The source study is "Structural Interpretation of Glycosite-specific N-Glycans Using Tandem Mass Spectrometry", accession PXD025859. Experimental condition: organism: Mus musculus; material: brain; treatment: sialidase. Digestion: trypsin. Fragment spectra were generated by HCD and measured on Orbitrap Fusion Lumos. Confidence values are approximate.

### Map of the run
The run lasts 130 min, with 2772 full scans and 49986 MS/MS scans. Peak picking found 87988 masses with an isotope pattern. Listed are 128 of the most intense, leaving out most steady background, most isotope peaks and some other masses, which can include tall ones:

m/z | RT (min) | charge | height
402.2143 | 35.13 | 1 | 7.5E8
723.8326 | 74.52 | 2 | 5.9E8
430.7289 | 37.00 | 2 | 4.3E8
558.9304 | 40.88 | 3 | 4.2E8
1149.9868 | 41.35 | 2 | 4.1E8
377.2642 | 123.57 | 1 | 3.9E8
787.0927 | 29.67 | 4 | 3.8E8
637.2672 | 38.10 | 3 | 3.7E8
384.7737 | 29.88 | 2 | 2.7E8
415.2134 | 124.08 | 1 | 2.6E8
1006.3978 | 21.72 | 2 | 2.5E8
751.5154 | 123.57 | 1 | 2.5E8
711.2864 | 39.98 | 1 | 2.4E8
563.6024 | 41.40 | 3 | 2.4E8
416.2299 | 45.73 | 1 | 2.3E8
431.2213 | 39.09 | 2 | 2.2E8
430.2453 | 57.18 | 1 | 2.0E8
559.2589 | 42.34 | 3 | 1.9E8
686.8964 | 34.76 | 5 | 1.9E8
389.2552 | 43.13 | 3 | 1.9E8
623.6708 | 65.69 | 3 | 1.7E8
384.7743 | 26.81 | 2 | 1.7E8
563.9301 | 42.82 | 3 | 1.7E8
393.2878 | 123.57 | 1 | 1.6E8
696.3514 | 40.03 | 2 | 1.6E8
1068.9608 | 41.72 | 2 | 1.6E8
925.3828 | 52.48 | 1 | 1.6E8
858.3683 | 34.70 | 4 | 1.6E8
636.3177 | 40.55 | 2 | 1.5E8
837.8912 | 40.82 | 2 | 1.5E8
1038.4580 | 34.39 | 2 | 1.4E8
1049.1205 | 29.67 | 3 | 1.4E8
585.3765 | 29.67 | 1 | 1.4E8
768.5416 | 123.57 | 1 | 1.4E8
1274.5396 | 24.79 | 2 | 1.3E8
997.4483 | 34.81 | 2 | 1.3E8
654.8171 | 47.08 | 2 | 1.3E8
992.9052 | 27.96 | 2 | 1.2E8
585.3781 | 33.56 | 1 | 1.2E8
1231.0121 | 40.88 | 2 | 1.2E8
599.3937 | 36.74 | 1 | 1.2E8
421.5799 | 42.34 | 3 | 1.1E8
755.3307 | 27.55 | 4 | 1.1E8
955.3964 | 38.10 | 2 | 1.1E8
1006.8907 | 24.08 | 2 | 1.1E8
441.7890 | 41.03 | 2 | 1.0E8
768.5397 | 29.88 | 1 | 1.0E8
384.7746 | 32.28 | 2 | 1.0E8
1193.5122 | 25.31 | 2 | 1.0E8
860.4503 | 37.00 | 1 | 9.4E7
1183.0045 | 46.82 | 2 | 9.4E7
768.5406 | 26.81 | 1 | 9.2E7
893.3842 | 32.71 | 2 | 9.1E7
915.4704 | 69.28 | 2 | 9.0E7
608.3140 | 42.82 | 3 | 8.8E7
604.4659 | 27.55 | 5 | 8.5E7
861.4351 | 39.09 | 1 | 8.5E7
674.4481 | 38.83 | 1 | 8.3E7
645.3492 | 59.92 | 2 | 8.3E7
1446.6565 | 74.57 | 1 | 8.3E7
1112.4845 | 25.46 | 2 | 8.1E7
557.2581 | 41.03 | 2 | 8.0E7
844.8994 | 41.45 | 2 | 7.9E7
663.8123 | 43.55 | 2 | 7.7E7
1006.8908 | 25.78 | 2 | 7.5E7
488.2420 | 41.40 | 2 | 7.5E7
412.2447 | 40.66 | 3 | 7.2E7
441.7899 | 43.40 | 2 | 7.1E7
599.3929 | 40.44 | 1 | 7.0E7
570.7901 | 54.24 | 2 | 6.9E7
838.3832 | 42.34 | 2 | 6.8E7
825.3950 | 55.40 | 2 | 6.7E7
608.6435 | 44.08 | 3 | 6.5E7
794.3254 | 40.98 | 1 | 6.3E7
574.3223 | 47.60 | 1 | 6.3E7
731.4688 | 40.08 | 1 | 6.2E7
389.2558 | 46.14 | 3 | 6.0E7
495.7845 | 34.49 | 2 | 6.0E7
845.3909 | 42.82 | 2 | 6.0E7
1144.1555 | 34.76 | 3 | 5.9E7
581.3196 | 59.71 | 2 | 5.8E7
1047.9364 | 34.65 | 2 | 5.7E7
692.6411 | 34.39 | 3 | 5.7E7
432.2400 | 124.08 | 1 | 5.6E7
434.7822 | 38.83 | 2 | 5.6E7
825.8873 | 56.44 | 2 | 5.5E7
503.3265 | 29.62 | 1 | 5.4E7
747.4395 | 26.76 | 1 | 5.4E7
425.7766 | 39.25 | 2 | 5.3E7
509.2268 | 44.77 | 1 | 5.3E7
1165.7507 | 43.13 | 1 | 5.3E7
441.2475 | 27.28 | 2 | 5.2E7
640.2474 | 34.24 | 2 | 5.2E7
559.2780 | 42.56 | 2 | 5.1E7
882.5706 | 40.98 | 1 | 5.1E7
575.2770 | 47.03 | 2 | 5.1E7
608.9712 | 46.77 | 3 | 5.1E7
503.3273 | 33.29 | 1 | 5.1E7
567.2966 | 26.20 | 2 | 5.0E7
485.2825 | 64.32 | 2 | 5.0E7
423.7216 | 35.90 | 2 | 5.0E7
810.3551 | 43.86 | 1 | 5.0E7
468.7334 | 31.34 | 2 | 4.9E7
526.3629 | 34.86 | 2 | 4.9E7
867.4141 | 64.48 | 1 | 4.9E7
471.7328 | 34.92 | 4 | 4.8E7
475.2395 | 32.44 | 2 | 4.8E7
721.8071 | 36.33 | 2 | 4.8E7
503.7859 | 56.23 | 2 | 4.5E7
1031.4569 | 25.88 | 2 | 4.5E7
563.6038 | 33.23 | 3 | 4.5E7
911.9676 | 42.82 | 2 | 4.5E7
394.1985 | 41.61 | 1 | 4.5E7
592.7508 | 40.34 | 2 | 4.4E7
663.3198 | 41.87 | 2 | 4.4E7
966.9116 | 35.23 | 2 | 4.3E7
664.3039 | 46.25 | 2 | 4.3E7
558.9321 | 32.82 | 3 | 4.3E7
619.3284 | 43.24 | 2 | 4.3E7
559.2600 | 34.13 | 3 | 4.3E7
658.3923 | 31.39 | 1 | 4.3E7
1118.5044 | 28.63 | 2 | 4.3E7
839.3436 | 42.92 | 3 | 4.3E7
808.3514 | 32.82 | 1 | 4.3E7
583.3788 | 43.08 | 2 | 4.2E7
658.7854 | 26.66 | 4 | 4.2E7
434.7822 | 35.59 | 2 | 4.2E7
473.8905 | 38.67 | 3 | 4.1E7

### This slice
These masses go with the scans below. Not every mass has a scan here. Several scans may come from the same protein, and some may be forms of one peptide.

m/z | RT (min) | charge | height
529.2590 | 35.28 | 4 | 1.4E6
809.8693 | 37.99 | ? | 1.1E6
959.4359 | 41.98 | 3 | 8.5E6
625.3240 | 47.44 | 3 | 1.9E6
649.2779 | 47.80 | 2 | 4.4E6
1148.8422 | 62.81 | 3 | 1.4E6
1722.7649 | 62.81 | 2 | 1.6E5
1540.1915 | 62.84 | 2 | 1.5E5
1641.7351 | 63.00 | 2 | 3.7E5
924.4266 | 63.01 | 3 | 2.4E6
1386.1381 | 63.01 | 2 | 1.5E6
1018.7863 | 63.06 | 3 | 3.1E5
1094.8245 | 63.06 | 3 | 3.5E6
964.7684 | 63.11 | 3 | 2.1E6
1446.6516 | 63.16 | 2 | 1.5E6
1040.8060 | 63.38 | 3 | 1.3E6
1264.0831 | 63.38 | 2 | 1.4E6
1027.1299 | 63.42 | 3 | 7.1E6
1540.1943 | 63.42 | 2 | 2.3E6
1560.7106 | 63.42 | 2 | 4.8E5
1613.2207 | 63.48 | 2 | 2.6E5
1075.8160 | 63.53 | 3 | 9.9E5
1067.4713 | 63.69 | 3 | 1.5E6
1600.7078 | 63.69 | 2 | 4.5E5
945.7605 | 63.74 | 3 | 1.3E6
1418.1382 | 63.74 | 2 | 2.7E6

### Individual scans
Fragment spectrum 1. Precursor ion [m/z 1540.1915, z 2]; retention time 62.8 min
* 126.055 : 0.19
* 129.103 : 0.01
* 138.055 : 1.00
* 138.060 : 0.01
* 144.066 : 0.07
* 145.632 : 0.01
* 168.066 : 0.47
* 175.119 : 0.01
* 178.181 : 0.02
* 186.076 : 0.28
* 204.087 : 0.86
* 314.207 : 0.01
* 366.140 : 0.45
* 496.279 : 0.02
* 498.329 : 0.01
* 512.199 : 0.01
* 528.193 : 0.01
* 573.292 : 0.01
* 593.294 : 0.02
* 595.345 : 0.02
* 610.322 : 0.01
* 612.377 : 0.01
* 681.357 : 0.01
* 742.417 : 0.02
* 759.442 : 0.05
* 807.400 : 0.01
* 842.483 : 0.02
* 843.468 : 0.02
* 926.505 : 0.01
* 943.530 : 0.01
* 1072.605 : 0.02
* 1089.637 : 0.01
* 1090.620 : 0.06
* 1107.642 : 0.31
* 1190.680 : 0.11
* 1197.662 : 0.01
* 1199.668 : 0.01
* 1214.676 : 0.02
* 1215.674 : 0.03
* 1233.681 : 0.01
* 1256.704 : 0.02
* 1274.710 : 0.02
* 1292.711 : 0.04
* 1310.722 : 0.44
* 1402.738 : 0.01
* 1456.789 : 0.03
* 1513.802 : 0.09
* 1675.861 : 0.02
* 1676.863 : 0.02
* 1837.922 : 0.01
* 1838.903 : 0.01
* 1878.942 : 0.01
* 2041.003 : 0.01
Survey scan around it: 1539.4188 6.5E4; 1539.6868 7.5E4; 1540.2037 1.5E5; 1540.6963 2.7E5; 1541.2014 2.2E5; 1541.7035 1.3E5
Peak labels:
m/z 496.28: y4+
m/z 610.32: y5+
m/z 681.36: y6+
m/z 314.21: b3+
m/z 498.33: b5+
m/z 612.38: b6+
m/z 759.44: b7+
m/z 129.10: y1-H2O+
m/z 593.29: y5-NH3+
m/z 595.35: b6-NH3+
m/z 742.42: b7-NH3+
m/z 842.48: b8-H2O+
m/z 843.47: b8-NH3+
m/z 943.53: b9-H2O+
m/z 138.06: ox HexNAc fragment
m/z 144.07: ox HexNAc fragment
m/z 168.07: ox HexNAc-2H2O
m/z 186.08: ox HexNAc-H2O
m/z 204.09: ox HexNAc
m/z 366.14: ox HexHexNAc
m/z 512.20: ox HexHexNAcFuc
m/z 528.19: ox Hex2HexNAc
m/z 1107.64: Y0+
m/z 1310.72: Y1+
m/z 1456.79: Y1+Fuc+
m/z 1513.80: Y2+
m/z 1675.86: Y3+
m/z 1837.92: Y4+
m/z 1676.86: Y3+ iso1
Sequences that fit:
1) VLTLAN[Glycan:HexNAc5Hex5Fuc1]FTTK, probability 0.90
From: Thy-1 membrane glycoprotein (Thy1, P01831)

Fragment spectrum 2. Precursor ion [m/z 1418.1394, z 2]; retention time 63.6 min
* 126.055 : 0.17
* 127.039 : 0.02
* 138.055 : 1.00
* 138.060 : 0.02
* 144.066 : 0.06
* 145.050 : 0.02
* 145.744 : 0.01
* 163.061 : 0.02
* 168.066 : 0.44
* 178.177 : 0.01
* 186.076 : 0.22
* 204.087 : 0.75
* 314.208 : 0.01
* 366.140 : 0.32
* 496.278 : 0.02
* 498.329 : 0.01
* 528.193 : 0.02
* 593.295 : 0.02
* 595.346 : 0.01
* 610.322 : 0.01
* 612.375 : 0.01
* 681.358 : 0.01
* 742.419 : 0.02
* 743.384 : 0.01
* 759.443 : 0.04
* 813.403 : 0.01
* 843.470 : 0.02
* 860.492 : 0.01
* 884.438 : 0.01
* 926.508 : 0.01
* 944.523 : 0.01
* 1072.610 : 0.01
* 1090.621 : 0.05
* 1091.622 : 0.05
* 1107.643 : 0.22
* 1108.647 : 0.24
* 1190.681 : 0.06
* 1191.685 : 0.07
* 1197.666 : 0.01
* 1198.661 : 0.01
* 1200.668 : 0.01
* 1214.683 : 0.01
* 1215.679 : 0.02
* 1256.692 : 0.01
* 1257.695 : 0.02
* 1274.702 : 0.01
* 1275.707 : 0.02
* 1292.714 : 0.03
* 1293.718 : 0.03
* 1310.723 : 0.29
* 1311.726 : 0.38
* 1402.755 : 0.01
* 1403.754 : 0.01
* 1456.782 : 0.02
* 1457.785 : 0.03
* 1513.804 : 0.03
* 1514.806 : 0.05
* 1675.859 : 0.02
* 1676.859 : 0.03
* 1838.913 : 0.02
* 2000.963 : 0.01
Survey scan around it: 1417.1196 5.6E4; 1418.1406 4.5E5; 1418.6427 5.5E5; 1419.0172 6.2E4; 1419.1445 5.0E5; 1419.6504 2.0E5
Peak labels:
m/z 496.28: y4+
m/z 610.32: y5+
m/z 681.36: y6+
m/z 314.21: b3+
m/z 498.33: b5+
m/z 612.38: b6+
m/z 759.44: b7+
m/z 860.49: b8+
m/z 593.30: y5-NH3+
m/z 595.35: b6-NH3+
m/z 742.42: b7-NH3+
m/z 843.47: b8-NH3+
m/z 138.06: ox HexNAc fragment
m/z 144.07: ox HexNAc fragment
m/z 168.07: ox HexNAc-2H2O
m/z 186.08: ox HexNAc-H2O
m/z 204.09: ox HexNAc
m/z 366.14: ox HexHexNAc
m/z 528.19: ox Hex2HexNAc
m/z 1107.64: Y0+
m/z 1310.72: Y1+
m/z 1456.78: Y1+Fuc+
m/z 1513.80: Y2+
m/z 1675.86: Y3+
m/z 1108.65: Y0+ iso1
m/z 1311.73: Y1+ iso1
m/z 1457.79: Y1+Fuc+ iso1
m/z 1514.81: Y2+ iso1
Sequences that fit:
1) VLTLAN[Glycan:HexNAc3Hex6Fuc1]FTTK, probability 0.90
From: Thy-1 membrane glycoprotein (Thy1, P01831)

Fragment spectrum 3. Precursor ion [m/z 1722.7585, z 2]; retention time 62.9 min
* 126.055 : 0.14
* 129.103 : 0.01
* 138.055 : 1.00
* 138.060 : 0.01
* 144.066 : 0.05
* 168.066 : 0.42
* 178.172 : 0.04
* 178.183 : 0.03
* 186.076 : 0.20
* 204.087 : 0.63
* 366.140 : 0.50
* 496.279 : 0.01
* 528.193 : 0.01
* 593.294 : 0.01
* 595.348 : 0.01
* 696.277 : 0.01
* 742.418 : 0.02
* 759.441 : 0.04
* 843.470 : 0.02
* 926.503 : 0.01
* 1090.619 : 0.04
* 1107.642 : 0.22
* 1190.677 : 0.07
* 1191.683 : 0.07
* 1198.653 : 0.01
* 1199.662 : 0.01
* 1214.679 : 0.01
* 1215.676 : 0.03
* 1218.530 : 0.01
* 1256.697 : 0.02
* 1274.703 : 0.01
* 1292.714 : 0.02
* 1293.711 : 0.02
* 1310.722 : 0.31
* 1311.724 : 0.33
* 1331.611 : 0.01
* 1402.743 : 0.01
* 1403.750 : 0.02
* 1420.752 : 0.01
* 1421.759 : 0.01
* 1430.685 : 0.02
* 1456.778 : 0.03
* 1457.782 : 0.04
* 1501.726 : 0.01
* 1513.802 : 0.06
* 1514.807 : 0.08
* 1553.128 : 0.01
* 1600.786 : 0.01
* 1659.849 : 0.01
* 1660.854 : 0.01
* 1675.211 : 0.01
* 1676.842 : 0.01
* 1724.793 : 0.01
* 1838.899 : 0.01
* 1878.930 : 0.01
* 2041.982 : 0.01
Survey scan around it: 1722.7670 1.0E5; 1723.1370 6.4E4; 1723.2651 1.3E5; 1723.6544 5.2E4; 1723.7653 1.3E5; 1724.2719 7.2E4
Peak labels:
m/z 496.28: y4+
m/z 759.44: b7+
m/z 129.10: y1-H2O+
m/z 593.29: y5-NH3+
m/z 595.35: b6-NH3+
m/z 742.42: b7-NH3+
m/z 843.47: b8-NH3+
m/z 138.06: ox HexNAc fragment
m/z 144.07: ox HexNAc fragment
m/z 168.07: ox HexNAc-2H2O
m/z 186.08: ox HexNAc-H2O
m/z 204.09: ox HexNAc
m/z 366.14: ox HexHexNAc
m/z 528.19: ox Hex2HexNAc
m/z 1107.64: Y0+
m/z 1310.72: Y1+
m/z 1456.78: Y1+Fuc+
m/z 1513.80: Y2+
m/z 1659.85: Y2+Fuc+
m/z 1311.72: Y1+ iso1
m/z 1457.78: Y1+Fuc+ iso1
m/z 1514.81: Y2+ iso1
m/z 1660.85: Y2+Fuc+ iso1
Sequences that fit:
1) VLTLAN[Glycan:HexNAc6Hex6Fuc1]FTTK, probability 0.90
From: Thy-1 membrane glycoprotein (Thy1, P01831)

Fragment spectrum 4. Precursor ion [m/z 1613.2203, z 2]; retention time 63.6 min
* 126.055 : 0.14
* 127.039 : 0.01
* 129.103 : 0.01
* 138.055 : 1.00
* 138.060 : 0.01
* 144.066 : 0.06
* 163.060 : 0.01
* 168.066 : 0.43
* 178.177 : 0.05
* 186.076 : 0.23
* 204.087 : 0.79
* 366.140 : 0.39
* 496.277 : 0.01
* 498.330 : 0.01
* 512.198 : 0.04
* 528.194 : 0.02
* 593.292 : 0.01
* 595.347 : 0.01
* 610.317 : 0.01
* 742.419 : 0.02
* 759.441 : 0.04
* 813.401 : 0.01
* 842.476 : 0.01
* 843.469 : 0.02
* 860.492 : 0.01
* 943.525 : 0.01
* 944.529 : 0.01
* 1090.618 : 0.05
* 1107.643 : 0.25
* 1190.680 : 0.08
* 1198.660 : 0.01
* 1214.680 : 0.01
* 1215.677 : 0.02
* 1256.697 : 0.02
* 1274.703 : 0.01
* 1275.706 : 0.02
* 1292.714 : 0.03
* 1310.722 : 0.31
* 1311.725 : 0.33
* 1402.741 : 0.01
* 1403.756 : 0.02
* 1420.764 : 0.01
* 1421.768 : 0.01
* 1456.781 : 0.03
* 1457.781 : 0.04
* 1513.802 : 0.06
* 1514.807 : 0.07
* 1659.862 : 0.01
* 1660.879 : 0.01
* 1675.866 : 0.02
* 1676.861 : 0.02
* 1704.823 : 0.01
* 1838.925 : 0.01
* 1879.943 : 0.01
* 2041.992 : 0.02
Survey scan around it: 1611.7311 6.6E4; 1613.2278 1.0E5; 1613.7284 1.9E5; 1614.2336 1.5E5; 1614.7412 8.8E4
Peak labels:
m/z 496.28: y4+
m/z 610.32: y5+
m/z 498.33: b5+
m/z 759.44: b7+
m/z 860.49: b8+
m/z 129.10: y1-H2O+
m/z 593.29: y5-NH3+
m/z 595.35: b6-NH3+
m/z 742.42: b7-NH3+
m/z 842.48: b8-H2O+
m/z 843.47: b8-NH3+
m/z 943.53: b9-H2O+
m/z 138.06: ox HexNAc fragment
m/z 144.07: ox HexNAc fragment
m/z 168.07: ox HexNAc-2H2O
m/z 186.08: ox HexNAc-H2O
m/z 204.09: ox HexNAc
m/z 366.14: ox HexHexNAc
m/z 512.20: ox HexHexNAcFuc
m/z 528.19: ox Hex2HexNAc
m/z 1107.64: Y0+
m/z 1310.72: Y1+
m/z 1456.78: Y1+Fuc+
m/z 1513.80: Y2+
m/z 1659.86: Y2+Fuc+
m/z 1675.87: Y3+
m/z 944.53: b9-H2O+ iso1
m/z 1311.73: Y1+ iso1
m/z 1457.78: Y1+Fuc+ iso1
m/z 1514.81: Y2+ iso1
m/z 1660.88: Y2+Fuc+ iso1
m/z 1676.86: Y3+ iso1
Sequences that fit:
1) VLTLANFTTK carrying about 2118 Da of N-glycan of unsettled composition, probability 0.90
From: Thy-1 membrane glycoprotein (Thy1, P01831)

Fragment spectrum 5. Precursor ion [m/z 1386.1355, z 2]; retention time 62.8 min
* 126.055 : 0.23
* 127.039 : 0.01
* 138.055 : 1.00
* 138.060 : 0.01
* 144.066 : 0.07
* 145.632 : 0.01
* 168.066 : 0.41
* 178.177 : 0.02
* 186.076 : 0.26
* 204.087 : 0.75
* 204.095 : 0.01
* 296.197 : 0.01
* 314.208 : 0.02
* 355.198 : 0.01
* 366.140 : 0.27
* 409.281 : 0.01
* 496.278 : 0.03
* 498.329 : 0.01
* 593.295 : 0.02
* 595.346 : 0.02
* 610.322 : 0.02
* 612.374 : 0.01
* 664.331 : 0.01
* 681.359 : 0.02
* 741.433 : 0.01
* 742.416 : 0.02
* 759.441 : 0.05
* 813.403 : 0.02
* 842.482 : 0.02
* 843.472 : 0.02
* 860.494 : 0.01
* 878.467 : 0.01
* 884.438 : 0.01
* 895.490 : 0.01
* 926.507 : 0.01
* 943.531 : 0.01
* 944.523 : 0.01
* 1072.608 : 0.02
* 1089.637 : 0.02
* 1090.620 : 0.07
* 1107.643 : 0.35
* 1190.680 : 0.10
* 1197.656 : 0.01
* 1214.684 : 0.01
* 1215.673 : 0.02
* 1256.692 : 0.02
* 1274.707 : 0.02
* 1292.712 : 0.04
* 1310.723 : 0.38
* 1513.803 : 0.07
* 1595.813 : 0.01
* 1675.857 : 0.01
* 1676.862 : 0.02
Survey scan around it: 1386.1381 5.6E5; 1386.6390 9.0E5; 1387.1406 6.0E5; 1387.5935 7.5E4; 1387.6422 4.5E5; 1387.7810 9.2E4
Peak labels:
m/z 496.28: y4+
m/z 610.32: y5+
m/z 681.36: y6+
m/z 895.49: y8+
m/z 314.21: b3+
m/z 498.33: b5+
m/z 612.37: b6+
m/z 759.44: b7+
m/z 860.49: b8+
m/z 593.30: y5-NH3+
m/z 664.33: y6-NH3+
m/z 878.47: y8-NH3+
m/z 296.20: b3-H2O+
m/z 409.28: b4-H2O+
m/z 595.35: b6-NH3+
m/z 741.43: b7-H2O+
m/z 742.42: b7-NH3+
m/z 842.48: b8-H2O+
m/z 943.53: b9-H2O+
m/z 138.06: ox HexNAc fragment
m/z 144.07: ox HexNAc fragment
m/z 168.07: ox HexNAc-2H2O
m/z 186.08: ox HexNAc-H2O
m/z 204.09: ox HexNAc
m/z 366.14: ox HexHexNAc
m/z 1107.64: Y0+
m/z 1310.72: Y1+
m/z 1513.80: Y2+
m/z 1675.86: Y3+
m/z 1676.86: Y3+ iso1
Sequences that fit:
1) VLTLAN[Glycan:HexNAc5Hex4]FTTK, probability 0.90
From: Thy-1 membrane glycoprotein (Thy1, P01831)

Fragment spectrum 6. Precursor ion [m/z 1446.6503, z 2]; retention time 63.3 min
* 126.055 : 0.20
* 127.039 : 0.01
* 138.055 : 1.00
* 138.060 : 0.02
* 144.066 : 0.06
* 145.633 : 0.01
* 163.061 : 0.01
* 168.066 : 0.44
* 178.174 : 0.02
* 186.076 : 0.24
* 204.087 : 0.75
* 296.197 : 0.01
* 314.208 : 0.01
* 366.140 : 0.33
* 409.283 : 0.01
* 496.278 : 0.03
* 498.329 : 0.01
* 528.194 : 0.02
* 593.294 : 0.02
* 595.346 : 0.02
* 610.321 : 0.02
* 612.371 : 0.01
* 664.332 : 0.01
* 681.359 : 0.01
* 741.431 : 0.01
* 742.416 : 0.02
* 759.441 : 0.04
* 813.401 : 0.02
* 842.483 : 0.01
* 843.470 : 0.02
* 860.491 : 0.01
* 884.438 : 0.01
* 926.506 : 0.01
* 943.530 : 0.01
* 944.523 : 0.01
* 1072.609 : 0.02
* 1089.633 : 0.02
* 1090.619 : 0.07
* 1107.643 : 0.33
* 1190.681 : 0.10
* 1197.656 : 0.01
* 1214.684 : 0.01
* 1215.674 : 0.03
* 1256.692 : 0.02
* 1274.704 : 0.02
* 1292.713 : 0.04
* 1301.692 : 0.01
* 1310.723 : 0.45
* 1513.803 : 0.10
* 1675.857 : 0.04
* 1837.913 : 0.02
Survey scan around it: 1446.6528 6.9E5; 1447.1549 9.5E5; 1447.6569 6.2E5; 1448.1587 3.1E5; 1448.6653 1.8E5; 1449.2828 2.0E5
Peak labels:
m/z 496.28: y4+
m/z 610.32: y5+
m/z 681.36: y6+
m/z 314.21: b3+
m/z 498.33: b5+
m/z 612.37: b6+
m/z 759.44: b7+
m/z 860.49: b8+
m/z 593.29: y5-NH3+
m/z 664.33: y6-NH3+
m/z 296.20: b3-H2O+
m/z 409.28: b4-H2O+
m/z 595.35: b6-NH3+
m/z 741.43: b7-H2O+
m/z 742.42: b7-NH3+
m/z 842.48: b8-H2O+
m/z 843.47: b8-NH3+
m/z 943.53: b9-H2O+
m/z 138.06: ox HexNAc fragment
m/z 144.07: ox HexNAc fragment
m/z 168.07: ox HexNAc-2H2O
m/z 186.08: ox HexNAc-H2O
m/z 204.09: ox HexNAc
m/z 366.14: ox HexHexNAc
m/z 528.19: ox Hex2HexNAc
m/z 1107.64: Y0+
m/z 1310.72: Y1+
m/z 1513.80: Y2+
m/z 1675.86: Y3+
m/z 1837.91: Y4+
Sequences that fit:
1) VLTLAN[Glycan:HexNAc4Hex6]FTTK, probability 0.90
From: Thy-1 membrane glycoprotein (Thy1, P01831)

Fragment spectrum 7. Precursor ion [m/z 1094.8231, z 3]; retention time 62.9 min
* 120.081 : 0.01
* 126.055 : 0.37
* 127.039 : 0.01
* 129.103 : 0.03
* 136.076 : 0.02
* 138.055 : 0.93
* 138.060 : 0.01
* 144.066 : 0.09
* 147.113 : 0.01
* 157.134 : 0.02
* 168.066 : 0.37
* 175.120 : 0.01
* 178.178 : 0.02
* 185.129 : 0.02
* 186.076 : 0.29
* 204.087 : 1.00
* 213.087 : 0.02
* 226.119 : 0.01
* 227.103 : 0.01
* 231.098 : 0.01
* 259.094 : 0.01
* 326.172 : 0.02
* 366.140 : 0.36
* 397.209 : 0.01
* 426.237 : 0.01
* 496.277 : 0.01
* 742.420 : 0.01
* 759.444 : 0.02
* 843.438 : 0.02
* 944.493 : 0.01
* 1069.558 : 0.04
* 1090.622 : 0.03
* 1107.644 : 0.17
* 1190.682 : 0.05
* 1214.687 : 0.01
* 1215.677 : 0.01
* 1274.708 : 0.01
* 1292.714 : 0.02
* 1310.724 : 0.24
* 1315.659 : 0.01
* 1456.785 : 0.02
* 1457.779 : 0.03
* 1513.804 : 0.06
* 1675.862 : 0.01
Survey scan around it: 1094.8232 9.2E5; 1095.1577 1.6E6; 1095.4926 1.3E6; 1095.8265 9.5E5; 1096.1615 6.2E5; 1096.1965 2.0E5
Peak labels:
m/z 147.11: y1+
m/z 496.28: y4+
m/z 759.44: b7+
m/z 129.10: y1-H2O+
m/z 742.42: b7-NH3+
m/z 944.49: b9-NH3+
m/z 138.06: ox HexNAc fragment
m/z 144.07: ox HexNAc fragment
m/z 168.07: ox HexNAc-2H2O
m/z 186.08: ox HexNAc-H2O
m/z 204.09: ox HexNAc
m/z 366.14: ox HexHexNAc
m/z 1107.64: Y0+
m/z 1310.72: Y1+
m/z 1456.79: Y1+Fuc+
m/z 1513.80: Y2+
m/z 1675.86: Y3+
m/z 157.13: internal LA-CO
m/z 185.13: internal LA
m/z 120.08: F immonium
m/z 1457.78: Y1+Fuc+ iso1
Sequences that fit:
1) VLTLAN[Glycan:HexNAc6Hex5Fuc1]FTTK, probability 0.90
From: Thy-1 membrane glycoprotein (Thy1, P01831)

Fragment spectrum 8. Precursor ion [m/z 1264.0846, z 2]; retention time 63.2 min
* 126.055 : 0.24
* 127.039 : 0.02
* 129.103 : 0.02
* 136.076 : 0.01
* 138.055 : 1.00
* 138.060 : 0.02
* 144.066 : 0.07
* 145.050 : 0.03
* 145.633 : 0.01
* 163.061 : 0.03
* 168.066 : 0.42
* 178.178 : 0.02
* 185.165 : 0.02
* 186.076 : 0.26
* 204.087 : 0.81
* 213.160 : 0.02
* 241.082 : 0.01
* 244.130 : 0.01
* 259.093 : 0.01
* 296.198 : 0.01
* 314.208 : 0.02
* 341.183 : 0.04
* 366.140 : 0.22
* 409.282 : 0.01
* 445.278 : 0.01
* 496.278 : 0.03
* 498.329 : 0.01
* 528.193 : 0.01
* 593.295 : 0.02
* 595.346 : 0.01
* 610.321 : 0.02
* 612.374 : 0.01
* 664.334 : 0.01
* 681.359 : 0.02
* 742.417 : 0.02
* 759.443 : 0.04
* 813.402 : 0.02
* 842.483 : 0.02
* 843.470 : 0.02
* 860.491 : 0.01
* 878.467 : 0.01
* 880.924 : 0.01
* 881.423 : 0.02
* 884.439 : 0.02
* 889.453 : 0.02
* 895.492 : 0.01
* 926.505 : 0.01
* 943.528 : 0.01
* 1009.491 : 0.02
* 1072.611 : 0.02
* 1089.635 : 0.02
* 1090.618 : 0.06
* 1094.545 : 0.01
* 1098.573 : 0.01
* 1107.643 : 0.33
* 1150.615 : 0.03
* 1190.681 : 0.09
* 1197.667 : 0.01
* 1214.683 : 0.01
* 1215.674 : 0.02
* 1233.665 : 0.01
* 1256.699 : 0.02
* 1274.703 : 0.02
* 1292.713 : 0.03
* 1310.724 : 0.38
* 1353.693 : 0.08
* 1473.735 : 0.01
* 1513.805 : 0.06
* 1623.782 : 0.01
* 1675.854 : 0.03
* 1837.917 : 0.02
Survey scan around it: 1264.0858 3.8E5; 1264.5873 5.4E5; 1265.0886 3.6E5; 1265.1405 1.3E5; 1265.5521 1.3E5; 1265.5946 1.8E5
Peak labels:
m/z 496.28: y4+
m/z 610.32: y5+
m/z 681.36: y6+
m/z 341.18: y6++
m/z 895.49: y8+
m/z 213.16: b2+
m/z 314.21: b3+
m/z 498.33: b5+
m/z 612.37: b6+
m/z 759.44: b7+
m/z 860.49: b8+
m/z 129.10: y1-H2O+
m/z 593.30: y5-NH3+
m/z 664.33: y6-NH3+
m/z 878.47: y8-NH3+
m/z 296.20: b3-H2O+
m/z 409.28: b4-H2O+
m/z 595.35: b6-NH3+
m/z 742.42: b7-NH3+
m/z 842.48: b8-H2O+
m/z 843.47: b8-NH3+
m/z 943.53: b9-H2O+
m/z 185.17: a2+
m/z 138.06: ox HexNAc fragment
m/z 144.07: ox HexNAc fragment
m/z 168.07: ox HexNAc-2H2O
m/z 186.08: ox HexNAc-H2O
m/z 204.09: ox HexNAc
m/z 366.14: ox HexHexNAc
m/z 528.19: ox Hex2HexNAc
m/z 1107.64: Y0+
m/z 1310.72: Y1+
m/z 1513.81: Y2+
m/z 1675.85: Y3+
m/z 1837.92: Y4+
Sequences that fit:
1) VLTLANFTTK plus an N-glycan near 1420 Da; its composition is open, probability 0.90
From: Thy-1 membrane glycoprotein (Thy1, P01831)

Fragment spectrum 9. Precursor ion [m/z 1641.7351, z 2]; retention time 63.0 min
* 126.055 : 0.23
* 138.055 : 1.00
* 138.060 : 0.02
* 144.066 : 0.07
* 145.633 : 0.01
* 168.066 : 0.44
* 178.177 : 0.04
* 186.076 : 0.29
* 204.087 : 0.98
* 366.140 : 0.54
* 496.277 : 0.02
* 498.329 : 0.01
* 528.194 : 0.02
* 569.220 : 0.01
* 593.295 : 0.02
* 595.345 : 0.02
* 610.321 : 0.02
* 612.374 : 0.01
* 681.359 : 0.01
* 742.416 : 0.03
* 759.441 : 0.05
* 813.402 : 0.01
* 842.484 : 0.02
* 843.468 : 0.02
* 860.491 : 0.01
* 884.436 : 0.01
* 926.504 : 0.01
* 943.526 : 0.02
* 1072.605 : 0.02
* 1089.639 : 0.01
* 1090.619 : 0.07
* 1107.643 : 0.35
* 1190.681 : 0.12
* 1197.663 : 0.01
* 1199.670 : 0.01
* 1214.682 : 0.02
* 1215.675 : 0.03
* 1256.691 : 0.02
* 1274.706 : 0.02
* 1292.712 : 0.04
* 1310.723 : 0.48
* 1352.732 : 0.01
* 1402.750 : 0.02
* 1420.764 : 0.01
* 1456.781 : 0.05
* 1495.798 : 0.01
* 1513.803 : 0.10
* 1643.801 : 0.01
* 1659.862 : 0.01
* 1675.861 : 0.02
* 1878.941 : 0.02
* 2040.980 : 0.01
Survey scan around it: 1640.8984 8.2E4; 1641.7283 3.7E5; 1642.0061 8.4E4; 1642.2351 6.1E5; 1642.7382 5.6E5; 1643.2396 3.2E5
Peak labels:
m/z 496.28: y4+
m/z 610.32: y5+
m/z 681.36: y6+
m/z 498.33: b5+
m/z 612.37: b6+
m/z 759.44: b7+
m/z 860.49: b8+
m/z 593.30: y5-NH3+
m/z 595.35: b6-NH3+
m/z 742.42: b7-NH3+
m/z 842.48: b8-H2O+
m/z 843.47: b8-NH3+
m/z 943.53: b9-H2O+
m/z 138.06: ox HexNAc fragment
m/z 144.07: ox HexNAc fragment
m/z 168.07: ox HexNAc-2H2O
m/z 186.08: ox HexNAc-H2O
m/z 204.09: ox HexNAc
m/z 366.14: ox HexHexNAc
m/z 528.19: ox Hex2HexNAc
m/z 1107.64: Y0+
m/z 1310.72: Y1+
m/z 1456.78: Y1+Fuc+
m/z 1513.80: Y2+
m/z 1659.86: Y2+Fuc+
m/z 1675.86: Y3+
Sequences that fit:
1) VLTLANFTTK plus an N-glycan near 2175 Da; its composition is open, probability 0.90
From: Thy-1 membrane glycoprotein (Thy1, P01831)

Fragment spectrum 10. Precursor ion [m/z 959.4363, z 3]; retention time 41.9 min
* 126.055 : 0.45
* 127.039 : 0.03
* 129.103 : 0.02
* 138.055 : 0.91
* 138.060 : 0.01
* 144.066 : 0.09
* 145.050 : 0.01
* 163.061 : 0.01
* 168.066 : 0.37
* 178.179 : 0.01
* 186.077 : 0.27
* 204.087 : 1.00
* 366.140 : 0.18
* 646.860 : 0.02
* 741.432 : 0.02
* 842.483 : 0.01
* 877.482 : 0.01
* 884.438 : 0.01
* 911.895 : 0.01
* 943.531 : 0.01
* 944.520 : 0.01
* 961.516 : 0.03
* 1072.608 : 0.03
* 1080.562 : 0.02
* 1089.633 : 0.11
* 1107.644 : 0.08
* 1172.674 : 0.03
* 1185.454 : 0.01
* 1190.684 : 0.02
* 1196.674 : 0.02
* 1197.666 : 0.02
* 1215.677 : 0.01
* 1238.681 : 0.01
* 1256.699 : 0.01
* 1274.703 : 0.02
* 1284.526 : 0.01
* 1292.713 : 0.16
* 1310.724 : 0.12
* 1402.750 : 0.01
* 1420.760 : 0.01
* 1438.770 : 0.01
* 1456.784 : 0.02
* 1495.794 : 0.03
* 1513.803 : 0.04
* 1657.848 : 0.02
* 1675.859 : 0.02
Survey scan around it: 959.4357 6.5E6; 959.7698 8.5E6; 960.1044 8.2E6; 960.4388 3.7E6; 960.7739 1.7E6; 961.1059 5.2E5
Peak labels: no assignments
Sequences that fit: none found

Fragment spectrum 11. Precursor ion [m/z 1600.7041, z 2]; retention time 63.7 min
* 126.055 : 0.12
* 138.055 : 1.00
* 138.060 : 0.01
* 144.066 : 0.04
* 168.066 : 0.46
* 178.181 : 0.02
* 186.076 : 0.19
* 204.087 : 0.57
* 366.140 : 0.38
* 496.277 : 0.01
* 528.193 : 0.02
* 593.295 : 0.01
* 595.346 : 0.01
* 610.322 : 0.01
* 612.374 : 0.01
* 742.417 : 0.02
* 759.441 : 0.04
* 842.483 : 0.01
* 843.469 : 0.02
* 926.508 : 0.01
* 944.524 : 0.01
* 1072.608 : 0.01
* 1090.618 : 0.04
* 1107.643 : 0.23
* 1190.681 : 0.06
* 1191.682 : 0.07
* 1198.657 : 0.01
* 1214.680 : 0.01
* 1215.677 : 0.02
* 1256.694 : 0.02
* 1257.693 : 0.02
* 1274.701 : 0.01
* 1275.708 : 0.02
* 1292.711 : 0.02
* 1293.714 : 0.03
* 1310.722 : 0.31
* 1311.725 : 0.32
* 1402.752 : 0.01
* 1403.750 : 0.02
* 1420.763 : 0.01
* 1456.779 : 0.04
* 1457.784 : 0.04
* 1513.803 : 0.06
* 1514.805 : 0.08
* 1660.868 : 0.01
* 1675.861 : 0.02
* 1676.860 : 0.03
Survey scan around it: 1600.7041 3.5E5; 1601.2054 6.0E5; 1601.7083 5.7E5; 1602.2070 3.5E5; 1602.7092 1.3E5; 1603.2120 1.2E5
Peak labels:
m/z 496.28: y4+
m/z 610.32: y5+
m/z 612.37: b6+
m/z 759.44: b7+
m/z 593.30: y5-NH3+
m/z 595.35: b6-NH3+
m/z 742.42: b7-NH3+
m/z 842.48: b8-H2O+
m/z 843.47: b8-NH3+
m/z 944.52: b9-NH3+
m/z 138.06: ox HexNAc fragment
m/z 144.07: ox HexNAc fragment
m/z 168.07: ox HexNAc-2H2O
m/z 186.08: ox HexNAc-H2O
m/z 204.09: ox HexNAc
m/z 366.14: ox HexHexNAc
m/z 528.19: ox Hex2HexNAc
m/z 1107.64: Y0+
m/z 1310.72: Y1+
m/z 1456.78: Y1+Fuc+
m/z 1513.80: Y2+
m/z 1675.86: Y3+
m/z 1311.73: Y1+ iso1
m/z 1457.78: Y1+Fuc+ iso1
m/z 1514.81: Y2+ iso1
m/z 1676.86: Y3+ iso1
Sequences that fit:
1) VLTLAN[Glycan:HexNAc4Hex7Fuc1]FTTK, probability 0.90
From: Thy-1 membrane glycoprotein (Thy1, P01831)

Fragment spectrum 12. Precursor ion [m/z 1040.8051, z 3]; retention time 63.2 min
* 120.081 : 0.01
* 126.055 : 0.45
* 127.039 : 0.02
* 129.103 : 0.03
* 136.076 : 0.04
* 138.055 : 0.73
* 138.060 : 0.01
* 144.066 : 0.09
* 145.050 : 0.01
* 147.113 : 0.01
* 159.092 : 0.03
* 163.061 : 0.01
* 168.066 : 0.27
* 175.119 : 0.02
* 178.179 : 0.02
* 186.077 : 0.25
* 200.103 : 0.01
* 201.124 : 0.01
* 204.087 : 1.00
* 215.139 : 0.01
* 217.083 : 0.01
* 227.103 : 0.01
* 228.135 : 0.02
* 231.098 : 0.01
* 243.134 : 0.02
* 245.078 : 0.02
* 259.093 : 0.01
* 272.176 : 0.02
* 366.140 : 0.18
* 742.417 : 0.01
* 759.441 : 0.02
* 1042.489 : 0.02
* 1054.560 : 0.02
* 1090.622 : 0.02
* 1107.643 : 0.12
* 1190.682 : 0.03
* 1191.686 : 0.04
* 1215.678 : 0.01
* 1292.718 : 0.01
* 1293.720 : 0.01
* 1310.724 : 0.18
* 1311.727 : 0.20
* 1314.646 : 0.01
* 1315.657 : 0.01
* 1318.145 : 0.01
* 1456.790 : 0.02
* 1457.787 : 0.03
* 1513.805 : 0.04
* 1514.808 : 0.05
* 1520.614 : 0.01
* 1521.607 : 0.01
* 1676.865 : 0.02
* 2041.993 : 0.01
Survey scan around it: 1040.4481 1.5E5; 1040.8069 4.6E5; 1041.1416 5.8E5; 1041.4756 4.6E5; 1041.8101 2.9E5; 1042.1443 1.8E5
Peak labels:
m/z 147.11: y1+
m/z 759.44: b7+
m/z 129.10: y1-H2O+
m/z 742.42: b7-NH3+
m/z 138.06: ox HexNAc fragment
m/z 144.07: ox HexNAc fragment
m/z 168.07: ox HexNAc-2H2O
m/z 186.08: ox HexNAc-H2O
m/z 204.09: ox HexNAc
m/z 366.14: ox HexHexNAc
m/z 1107.64: Y0+
m/z 1310.72: Y1+
m/z 1456.79: Y1+Fuc+
m/z 1513.81: Y2+
m/z 215.14: internal LT
m/z 120.08: F immonium
m/z 1311.73: Y1+ iso1
m/z 1457.79: Y1+Fuc+ iso1
m/z 1514.81: Y2+ iso1
Sequences that fit:
1) VLTLAN[Glycan:HexNAc6Hex4Fuc1]FTTK, probability 0.90
From: Thy-1 membrane glycoprotein (Thy1, P01831)

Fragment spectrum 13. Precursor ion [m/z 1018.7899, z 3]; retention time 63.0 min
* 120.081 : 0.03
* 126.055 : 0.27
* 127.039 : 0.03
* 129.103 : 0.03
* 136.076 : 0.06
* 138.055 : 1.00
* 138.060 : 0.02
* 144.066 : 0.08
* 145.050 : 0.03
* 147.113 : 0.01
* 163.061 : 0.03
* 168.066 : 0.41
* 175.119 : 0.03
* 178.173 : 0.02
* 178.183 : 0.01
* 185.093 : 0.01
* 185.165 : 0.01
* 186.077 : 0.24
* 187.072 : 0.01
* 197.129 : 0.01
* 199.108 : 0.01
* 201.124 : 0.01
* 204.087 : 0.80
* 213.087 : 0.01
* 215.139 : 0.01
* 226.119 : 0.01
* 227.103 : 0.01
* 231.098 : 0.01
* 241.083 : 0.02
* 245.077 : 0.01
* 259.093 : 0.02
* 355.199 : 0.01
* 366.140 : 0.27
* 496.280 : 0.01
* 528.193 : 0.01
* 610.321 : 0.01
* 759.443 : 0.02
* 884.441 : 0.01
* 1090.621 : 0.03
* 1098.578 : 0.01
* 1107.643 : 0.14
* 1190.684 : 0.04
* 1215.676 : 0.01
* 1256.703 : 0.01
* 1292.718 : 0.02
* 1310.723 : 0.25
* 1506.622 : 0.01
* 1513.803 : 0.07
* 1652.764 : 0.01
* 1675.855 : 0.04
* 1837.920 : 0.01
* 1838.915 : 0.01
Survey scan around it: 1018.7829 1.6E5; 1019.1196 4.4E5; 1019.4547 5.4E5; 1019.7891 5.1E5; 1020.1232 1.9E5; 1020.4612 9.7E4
Peak labels:
m/z 147.11: y1+
m/z 496.28: y4+
m/z 610.32: y5+
m/z 759.44: b7+
m/z 129.10: y1-H2O+
m/z 185.17: a2+
m/z 138.06: ox HexNAc fragment
m/z 144.07: ox HexNAc fragment
m/z 168.07: ox HexNAc-2H2O
m/z 186.08: ox HexNAc-H2O
m/z 204.09: ox HexNAc
m/z 366.14: ox HexHexNAc
m/z 528.19: ox Hex2HexNAc
m/z 1107.64: Y0+
m/z 1310.72: Y1+
m/z 1513.80: Y2+
m/z 1675.86: Y3+
m/z 1837.92: Y4+
m/z 197.13: internal LT-H2O
m/z 215.14: internal LT
m/z 120.08: F immonium
m/z 1838.92: Y4+ iso1
Sequences that fit:
1) VLTLANFTTK, glycosylated (about 1947 Da of glycan, composition uncertain), probability 0.90
From: Thy-1 membrane glycoprotein (Thy1, P01831)

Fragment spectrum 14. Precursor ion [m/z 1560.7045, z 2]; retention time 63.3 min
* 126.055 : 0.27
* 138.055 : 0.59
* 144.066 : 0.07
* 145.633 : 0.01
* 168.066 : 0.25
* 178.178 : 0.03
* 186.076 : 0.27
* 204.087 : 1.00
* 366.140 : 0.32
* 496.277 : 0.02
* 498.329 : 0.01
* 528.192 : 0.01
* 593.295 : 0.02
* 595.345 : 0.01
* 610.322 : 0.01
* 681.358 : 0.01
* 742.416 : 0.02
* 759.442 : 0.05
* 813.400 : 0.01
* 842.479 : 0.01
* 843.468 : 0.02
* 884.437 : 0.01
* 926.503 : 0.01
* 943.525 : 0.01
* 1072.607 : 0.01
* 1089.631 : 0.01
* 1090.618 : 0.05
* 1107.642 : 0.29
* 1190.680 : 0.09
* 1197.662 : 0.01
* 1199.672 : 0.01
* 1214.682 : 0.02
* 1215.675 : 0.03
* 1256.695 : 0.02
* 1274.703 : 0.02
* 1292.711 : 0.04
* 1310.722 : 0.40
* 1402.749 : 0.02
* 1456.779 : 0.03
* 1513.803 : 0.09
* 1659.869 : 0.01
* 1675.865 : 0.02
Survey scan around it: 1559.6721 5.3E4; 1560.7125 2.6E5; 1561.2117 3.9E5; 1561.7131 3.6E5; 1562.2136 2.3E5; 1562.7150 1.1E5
Peak labels:
m/z 496.28: y4+
m/z 610.32: y5+
m/z 681.36: y6+
m/z 498.33: b5+
m/z 759.44: b7+
m/z 593.30: y5-NH3+
m/z 595.35: b6-NH3+
m/z 742.42: b7-NH3+
m/z 842.48: b8-H2O+
m/z 843.47: b8-NH3+
m/z 943.53: b9-H2O+
m/z 138.06: ox HexNAc fragment
m/z 144.07: ox HexNAc fragment
m/z 168.07: ox HexNAc-2H2O
m/z 186.08: ox HexNAc-H2O
m/z 204.09: ox HexNAc
m/z 366.14: ox HexHexNAc
m/z 528.19: ox Hex2HexNAc
m/z 1107.64: Y0+
m/z 1310.72: Y1+
m/z 1456.78: Y1+Fuc+
m/z 1513.80: Y2+
m/z 1659.87: Y2+Fuc+
m/z 1675.87: Y3+
Sequences that fit:
1) VLTLAN[Glycan:HexNAc6Hex4Fuc1]FTTK, probability 0.90
From: Thy-1 membrane glycoprotein (Thy1, P01831)

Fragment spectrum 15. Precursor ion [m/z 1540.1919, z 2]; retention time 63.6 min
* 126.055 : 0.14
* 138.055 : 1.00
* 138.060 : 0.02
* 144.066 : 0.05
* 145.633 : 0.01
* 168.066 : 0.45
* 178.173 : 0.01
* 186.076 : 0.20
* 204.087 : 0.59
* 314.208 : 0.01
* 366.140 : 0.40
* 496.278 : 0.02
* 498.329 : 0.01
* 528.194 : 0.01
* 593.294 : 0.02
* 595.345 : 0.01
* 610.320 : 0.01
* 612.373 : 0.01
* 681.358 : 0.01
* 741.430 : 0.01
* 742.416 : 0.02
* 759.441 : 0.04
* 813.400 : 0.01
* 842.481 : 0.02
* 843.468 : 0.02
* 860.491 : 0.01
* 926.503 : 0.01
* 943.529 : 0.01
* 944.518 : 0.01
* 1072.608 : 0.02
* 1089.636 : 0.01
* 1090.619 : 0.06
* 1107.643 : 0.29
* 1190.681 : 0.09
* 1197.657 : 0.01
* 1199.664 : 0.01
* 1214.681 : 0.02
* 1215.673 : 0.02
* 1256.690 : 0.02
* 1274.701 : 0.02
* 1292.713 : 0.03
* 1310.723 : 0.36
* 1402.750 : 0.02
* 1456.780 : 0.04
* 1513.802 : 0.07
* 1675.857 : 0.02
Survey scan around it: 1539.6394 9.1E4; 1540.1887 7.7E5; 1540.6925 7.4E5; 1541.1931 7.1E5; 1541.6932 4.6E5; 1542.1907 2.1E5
Peak labels:
m/z 496.28: y4+
m/z 610.32: y5+
m/z 681.36: y6+
m/z 314.21: b3+
m/z 498.33: b5+
m/z 612.37: b6+
m/z 759.44: b7+
m/z 860.49: b8+
m/z 593.29: y5-NH3+
m/z 595.35: b6-NH3+
m/z 741.43: b7-H2O+
m/z 742.42: b7-NH3+
m/z 842.48: b8-H2O+
m/z 843.47: b8-NH3+
m/z 943.53: b9-H2O+
m/z 944.52: b9-NH3+
m/z 138.06: ox HexNAc fragment
m/z 144.07: ox HexNAc fragment
m/z 168.07: ox HexNAc-2H2O
m/z 186.08: ox HexNAc-H2O
m/z 204.09: ox HexNAc
m/z 366.14: ox HexHexNAc
m/z 528.19: ox Hex2HexNAc
m/z 1107.64: Y0+
m/z 1310.72: Y1+
m/z 1456.78: Y1+Fuc+
m/z 1513.80: Y2+
m/z 1675.86: Y3+
Sequences that fit:
1) VLTLAN[Glycan:HexNAc5Hex5Fuc1]FTTK, probability 0.90
From: Thy-1 membrane glycoprotein (Thy1, P01831)

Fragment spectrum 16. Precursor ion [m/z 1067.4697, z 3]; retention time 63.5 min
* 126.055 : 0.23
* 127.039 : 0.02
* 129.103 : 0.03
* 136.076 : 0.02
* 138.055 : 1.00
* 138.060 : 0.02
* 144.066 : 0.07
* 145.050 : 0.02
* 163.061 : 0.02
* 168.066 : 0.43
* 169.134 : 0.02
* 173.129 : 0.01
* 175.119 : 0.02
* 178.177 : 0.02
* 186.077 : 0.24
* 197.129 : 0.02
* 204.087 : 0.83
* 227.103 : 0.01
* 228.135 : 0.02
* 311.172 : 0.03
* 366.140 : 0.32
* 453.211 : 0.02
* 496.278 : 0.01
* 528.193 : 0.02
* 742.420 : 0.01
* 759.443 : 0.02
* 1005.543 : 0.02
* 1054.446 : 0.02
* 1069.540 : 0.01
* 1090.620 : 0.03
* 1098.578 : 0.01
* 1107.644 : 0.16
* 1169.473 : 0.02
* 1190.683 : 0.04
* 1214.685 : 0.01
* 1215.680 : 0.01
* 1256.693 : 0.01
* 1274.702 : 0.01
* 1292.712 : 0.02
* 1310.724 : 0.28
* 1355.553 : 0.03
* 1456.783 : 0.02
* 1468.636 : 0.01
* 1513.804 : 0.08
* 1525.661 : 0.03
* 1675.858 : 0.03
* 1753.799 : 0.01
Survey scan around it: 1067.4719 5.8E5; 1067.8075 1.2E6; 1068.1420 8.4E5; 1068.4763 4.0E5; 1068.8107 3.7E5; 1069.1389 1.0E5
Peak labels:
m/z 496.28: y4+
m/z 759.44: b7+
m/z 129.10: y1-H2O+
m/z 742.42: b7-NH3+
m/z 138.06: ox HexNAc fragment
m/z 144.07: ox HexNAc fragment
m/z 168.07: ox HexNAc-2H2O
m/z 186.08: ox HexNAc-H2O
m/z 204.09: ox HexNAc
m/z 366.14: ox HexHexNAc
m/z 528.19: ox Hex2HexNAc
m/z 1107.64: Y0+
m/z 1310.72: Y1+
m/z 1456.78: Y1+Fuc+
m/z 1513.80: Y2+
m/z 1675.86: Y3+
Sequences that fit:
1) VLTLAN[Glycan:HexNAc4Hex7Fuc1]FTTK, probability 0.90
From: Thy-1 membrane glycoprotein (Thy1, P01831)

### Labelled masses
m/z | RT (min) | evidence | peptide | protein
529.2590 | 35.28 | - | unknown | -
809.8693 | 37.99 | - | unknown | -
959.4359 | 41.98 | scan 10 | unknown | -
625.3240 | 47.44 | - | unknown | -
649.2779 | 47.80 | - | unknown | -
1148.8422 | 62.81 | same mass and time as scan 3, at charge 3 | VLTLAN[Glycan:HexNAc6Hex6Fuc1]FTTK | Thy1
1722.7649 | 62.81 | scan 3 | VLTLAN[Glycan:HexNAc6Hex6Fuc1]FTTK | Thy1
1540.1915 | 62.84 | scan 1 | VLTLAN[Glycan:HexNAc5Hex5Fuc1]FTTK | Thy1
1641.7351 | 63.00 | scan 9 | VLTLANFTTK with an N-glycan of about 2175 Da, composition not settled | Thy1
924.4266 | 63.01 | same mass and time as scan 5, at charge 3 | VLTLAN[Glycan:HexNAc5Hex4]FTTK | Thy1
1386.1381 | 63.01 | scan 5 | VLTLAN[Glycan:HexNAc5Hex4]FTTK | Thy1
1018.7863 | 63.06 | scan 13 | VLTLANFTTK, glycosylated (about 1947 Da of glycan, composition uncertain) | Thy1
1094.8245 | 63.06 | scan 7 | VLTLAN[Glycan:HexNAc6Hex5Fuc1]FTTK | Thy1
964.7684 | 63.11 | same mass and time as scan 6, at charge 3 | VLTLAN[Glycan:HexNAc4Hex6]FTTK | Thy1
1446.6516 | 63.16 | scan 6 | VLTLAN[Glycan:HexNAc4Hex6]FTTK | Thy1
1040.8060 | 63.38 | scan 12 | VLTLAN[Glycan:HexNAc6Hex4Fuc1]FTTK | Thy1
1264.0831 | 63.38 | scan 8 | VLTLANFTTK plus an N-glycan near 1420 Da; its composition is open | Thy1
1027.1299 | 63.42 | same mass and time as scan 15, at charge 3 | VLTLAN[Glycan:HexNAc5Hex5Fuc1]FTTK | Thy1
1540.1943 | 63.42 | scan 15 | VLTLAN[Glycan:HexNAc5Hex5Fuc1]FTTK | Thy1
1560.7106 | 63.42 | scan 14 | VLTLAN[Glycan:HexNAc6Hex4Fuc1]FTTK | Thy1
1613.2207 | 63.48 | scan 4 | VLTLANFTTK with an N-glycan of about 2118 Da, composition not settled | Thy1
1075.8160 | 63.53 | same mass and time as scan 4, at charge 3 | VLTLANFTTK carrying about 2118 Da of N-glycan of unsettled composition | Thy1
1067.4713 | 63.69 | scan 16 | VLTLAN[Glycan:HexNAc4Hex7Fuc1]FTTK | Thy1
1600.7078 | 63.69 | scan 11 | VLTLAN[Glycan:HexNAc4Hex7Fuc1]FTTK | Thy1
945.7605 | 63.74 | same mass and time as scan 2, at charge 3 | VLTLAN[Glycan:HexNAc3Hex6Fuc1]FTTK | Thy1
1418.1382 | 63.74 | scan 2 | VLTLAN[Glycan:HexNAc3Hex6Fuc1]FTTK | Thy1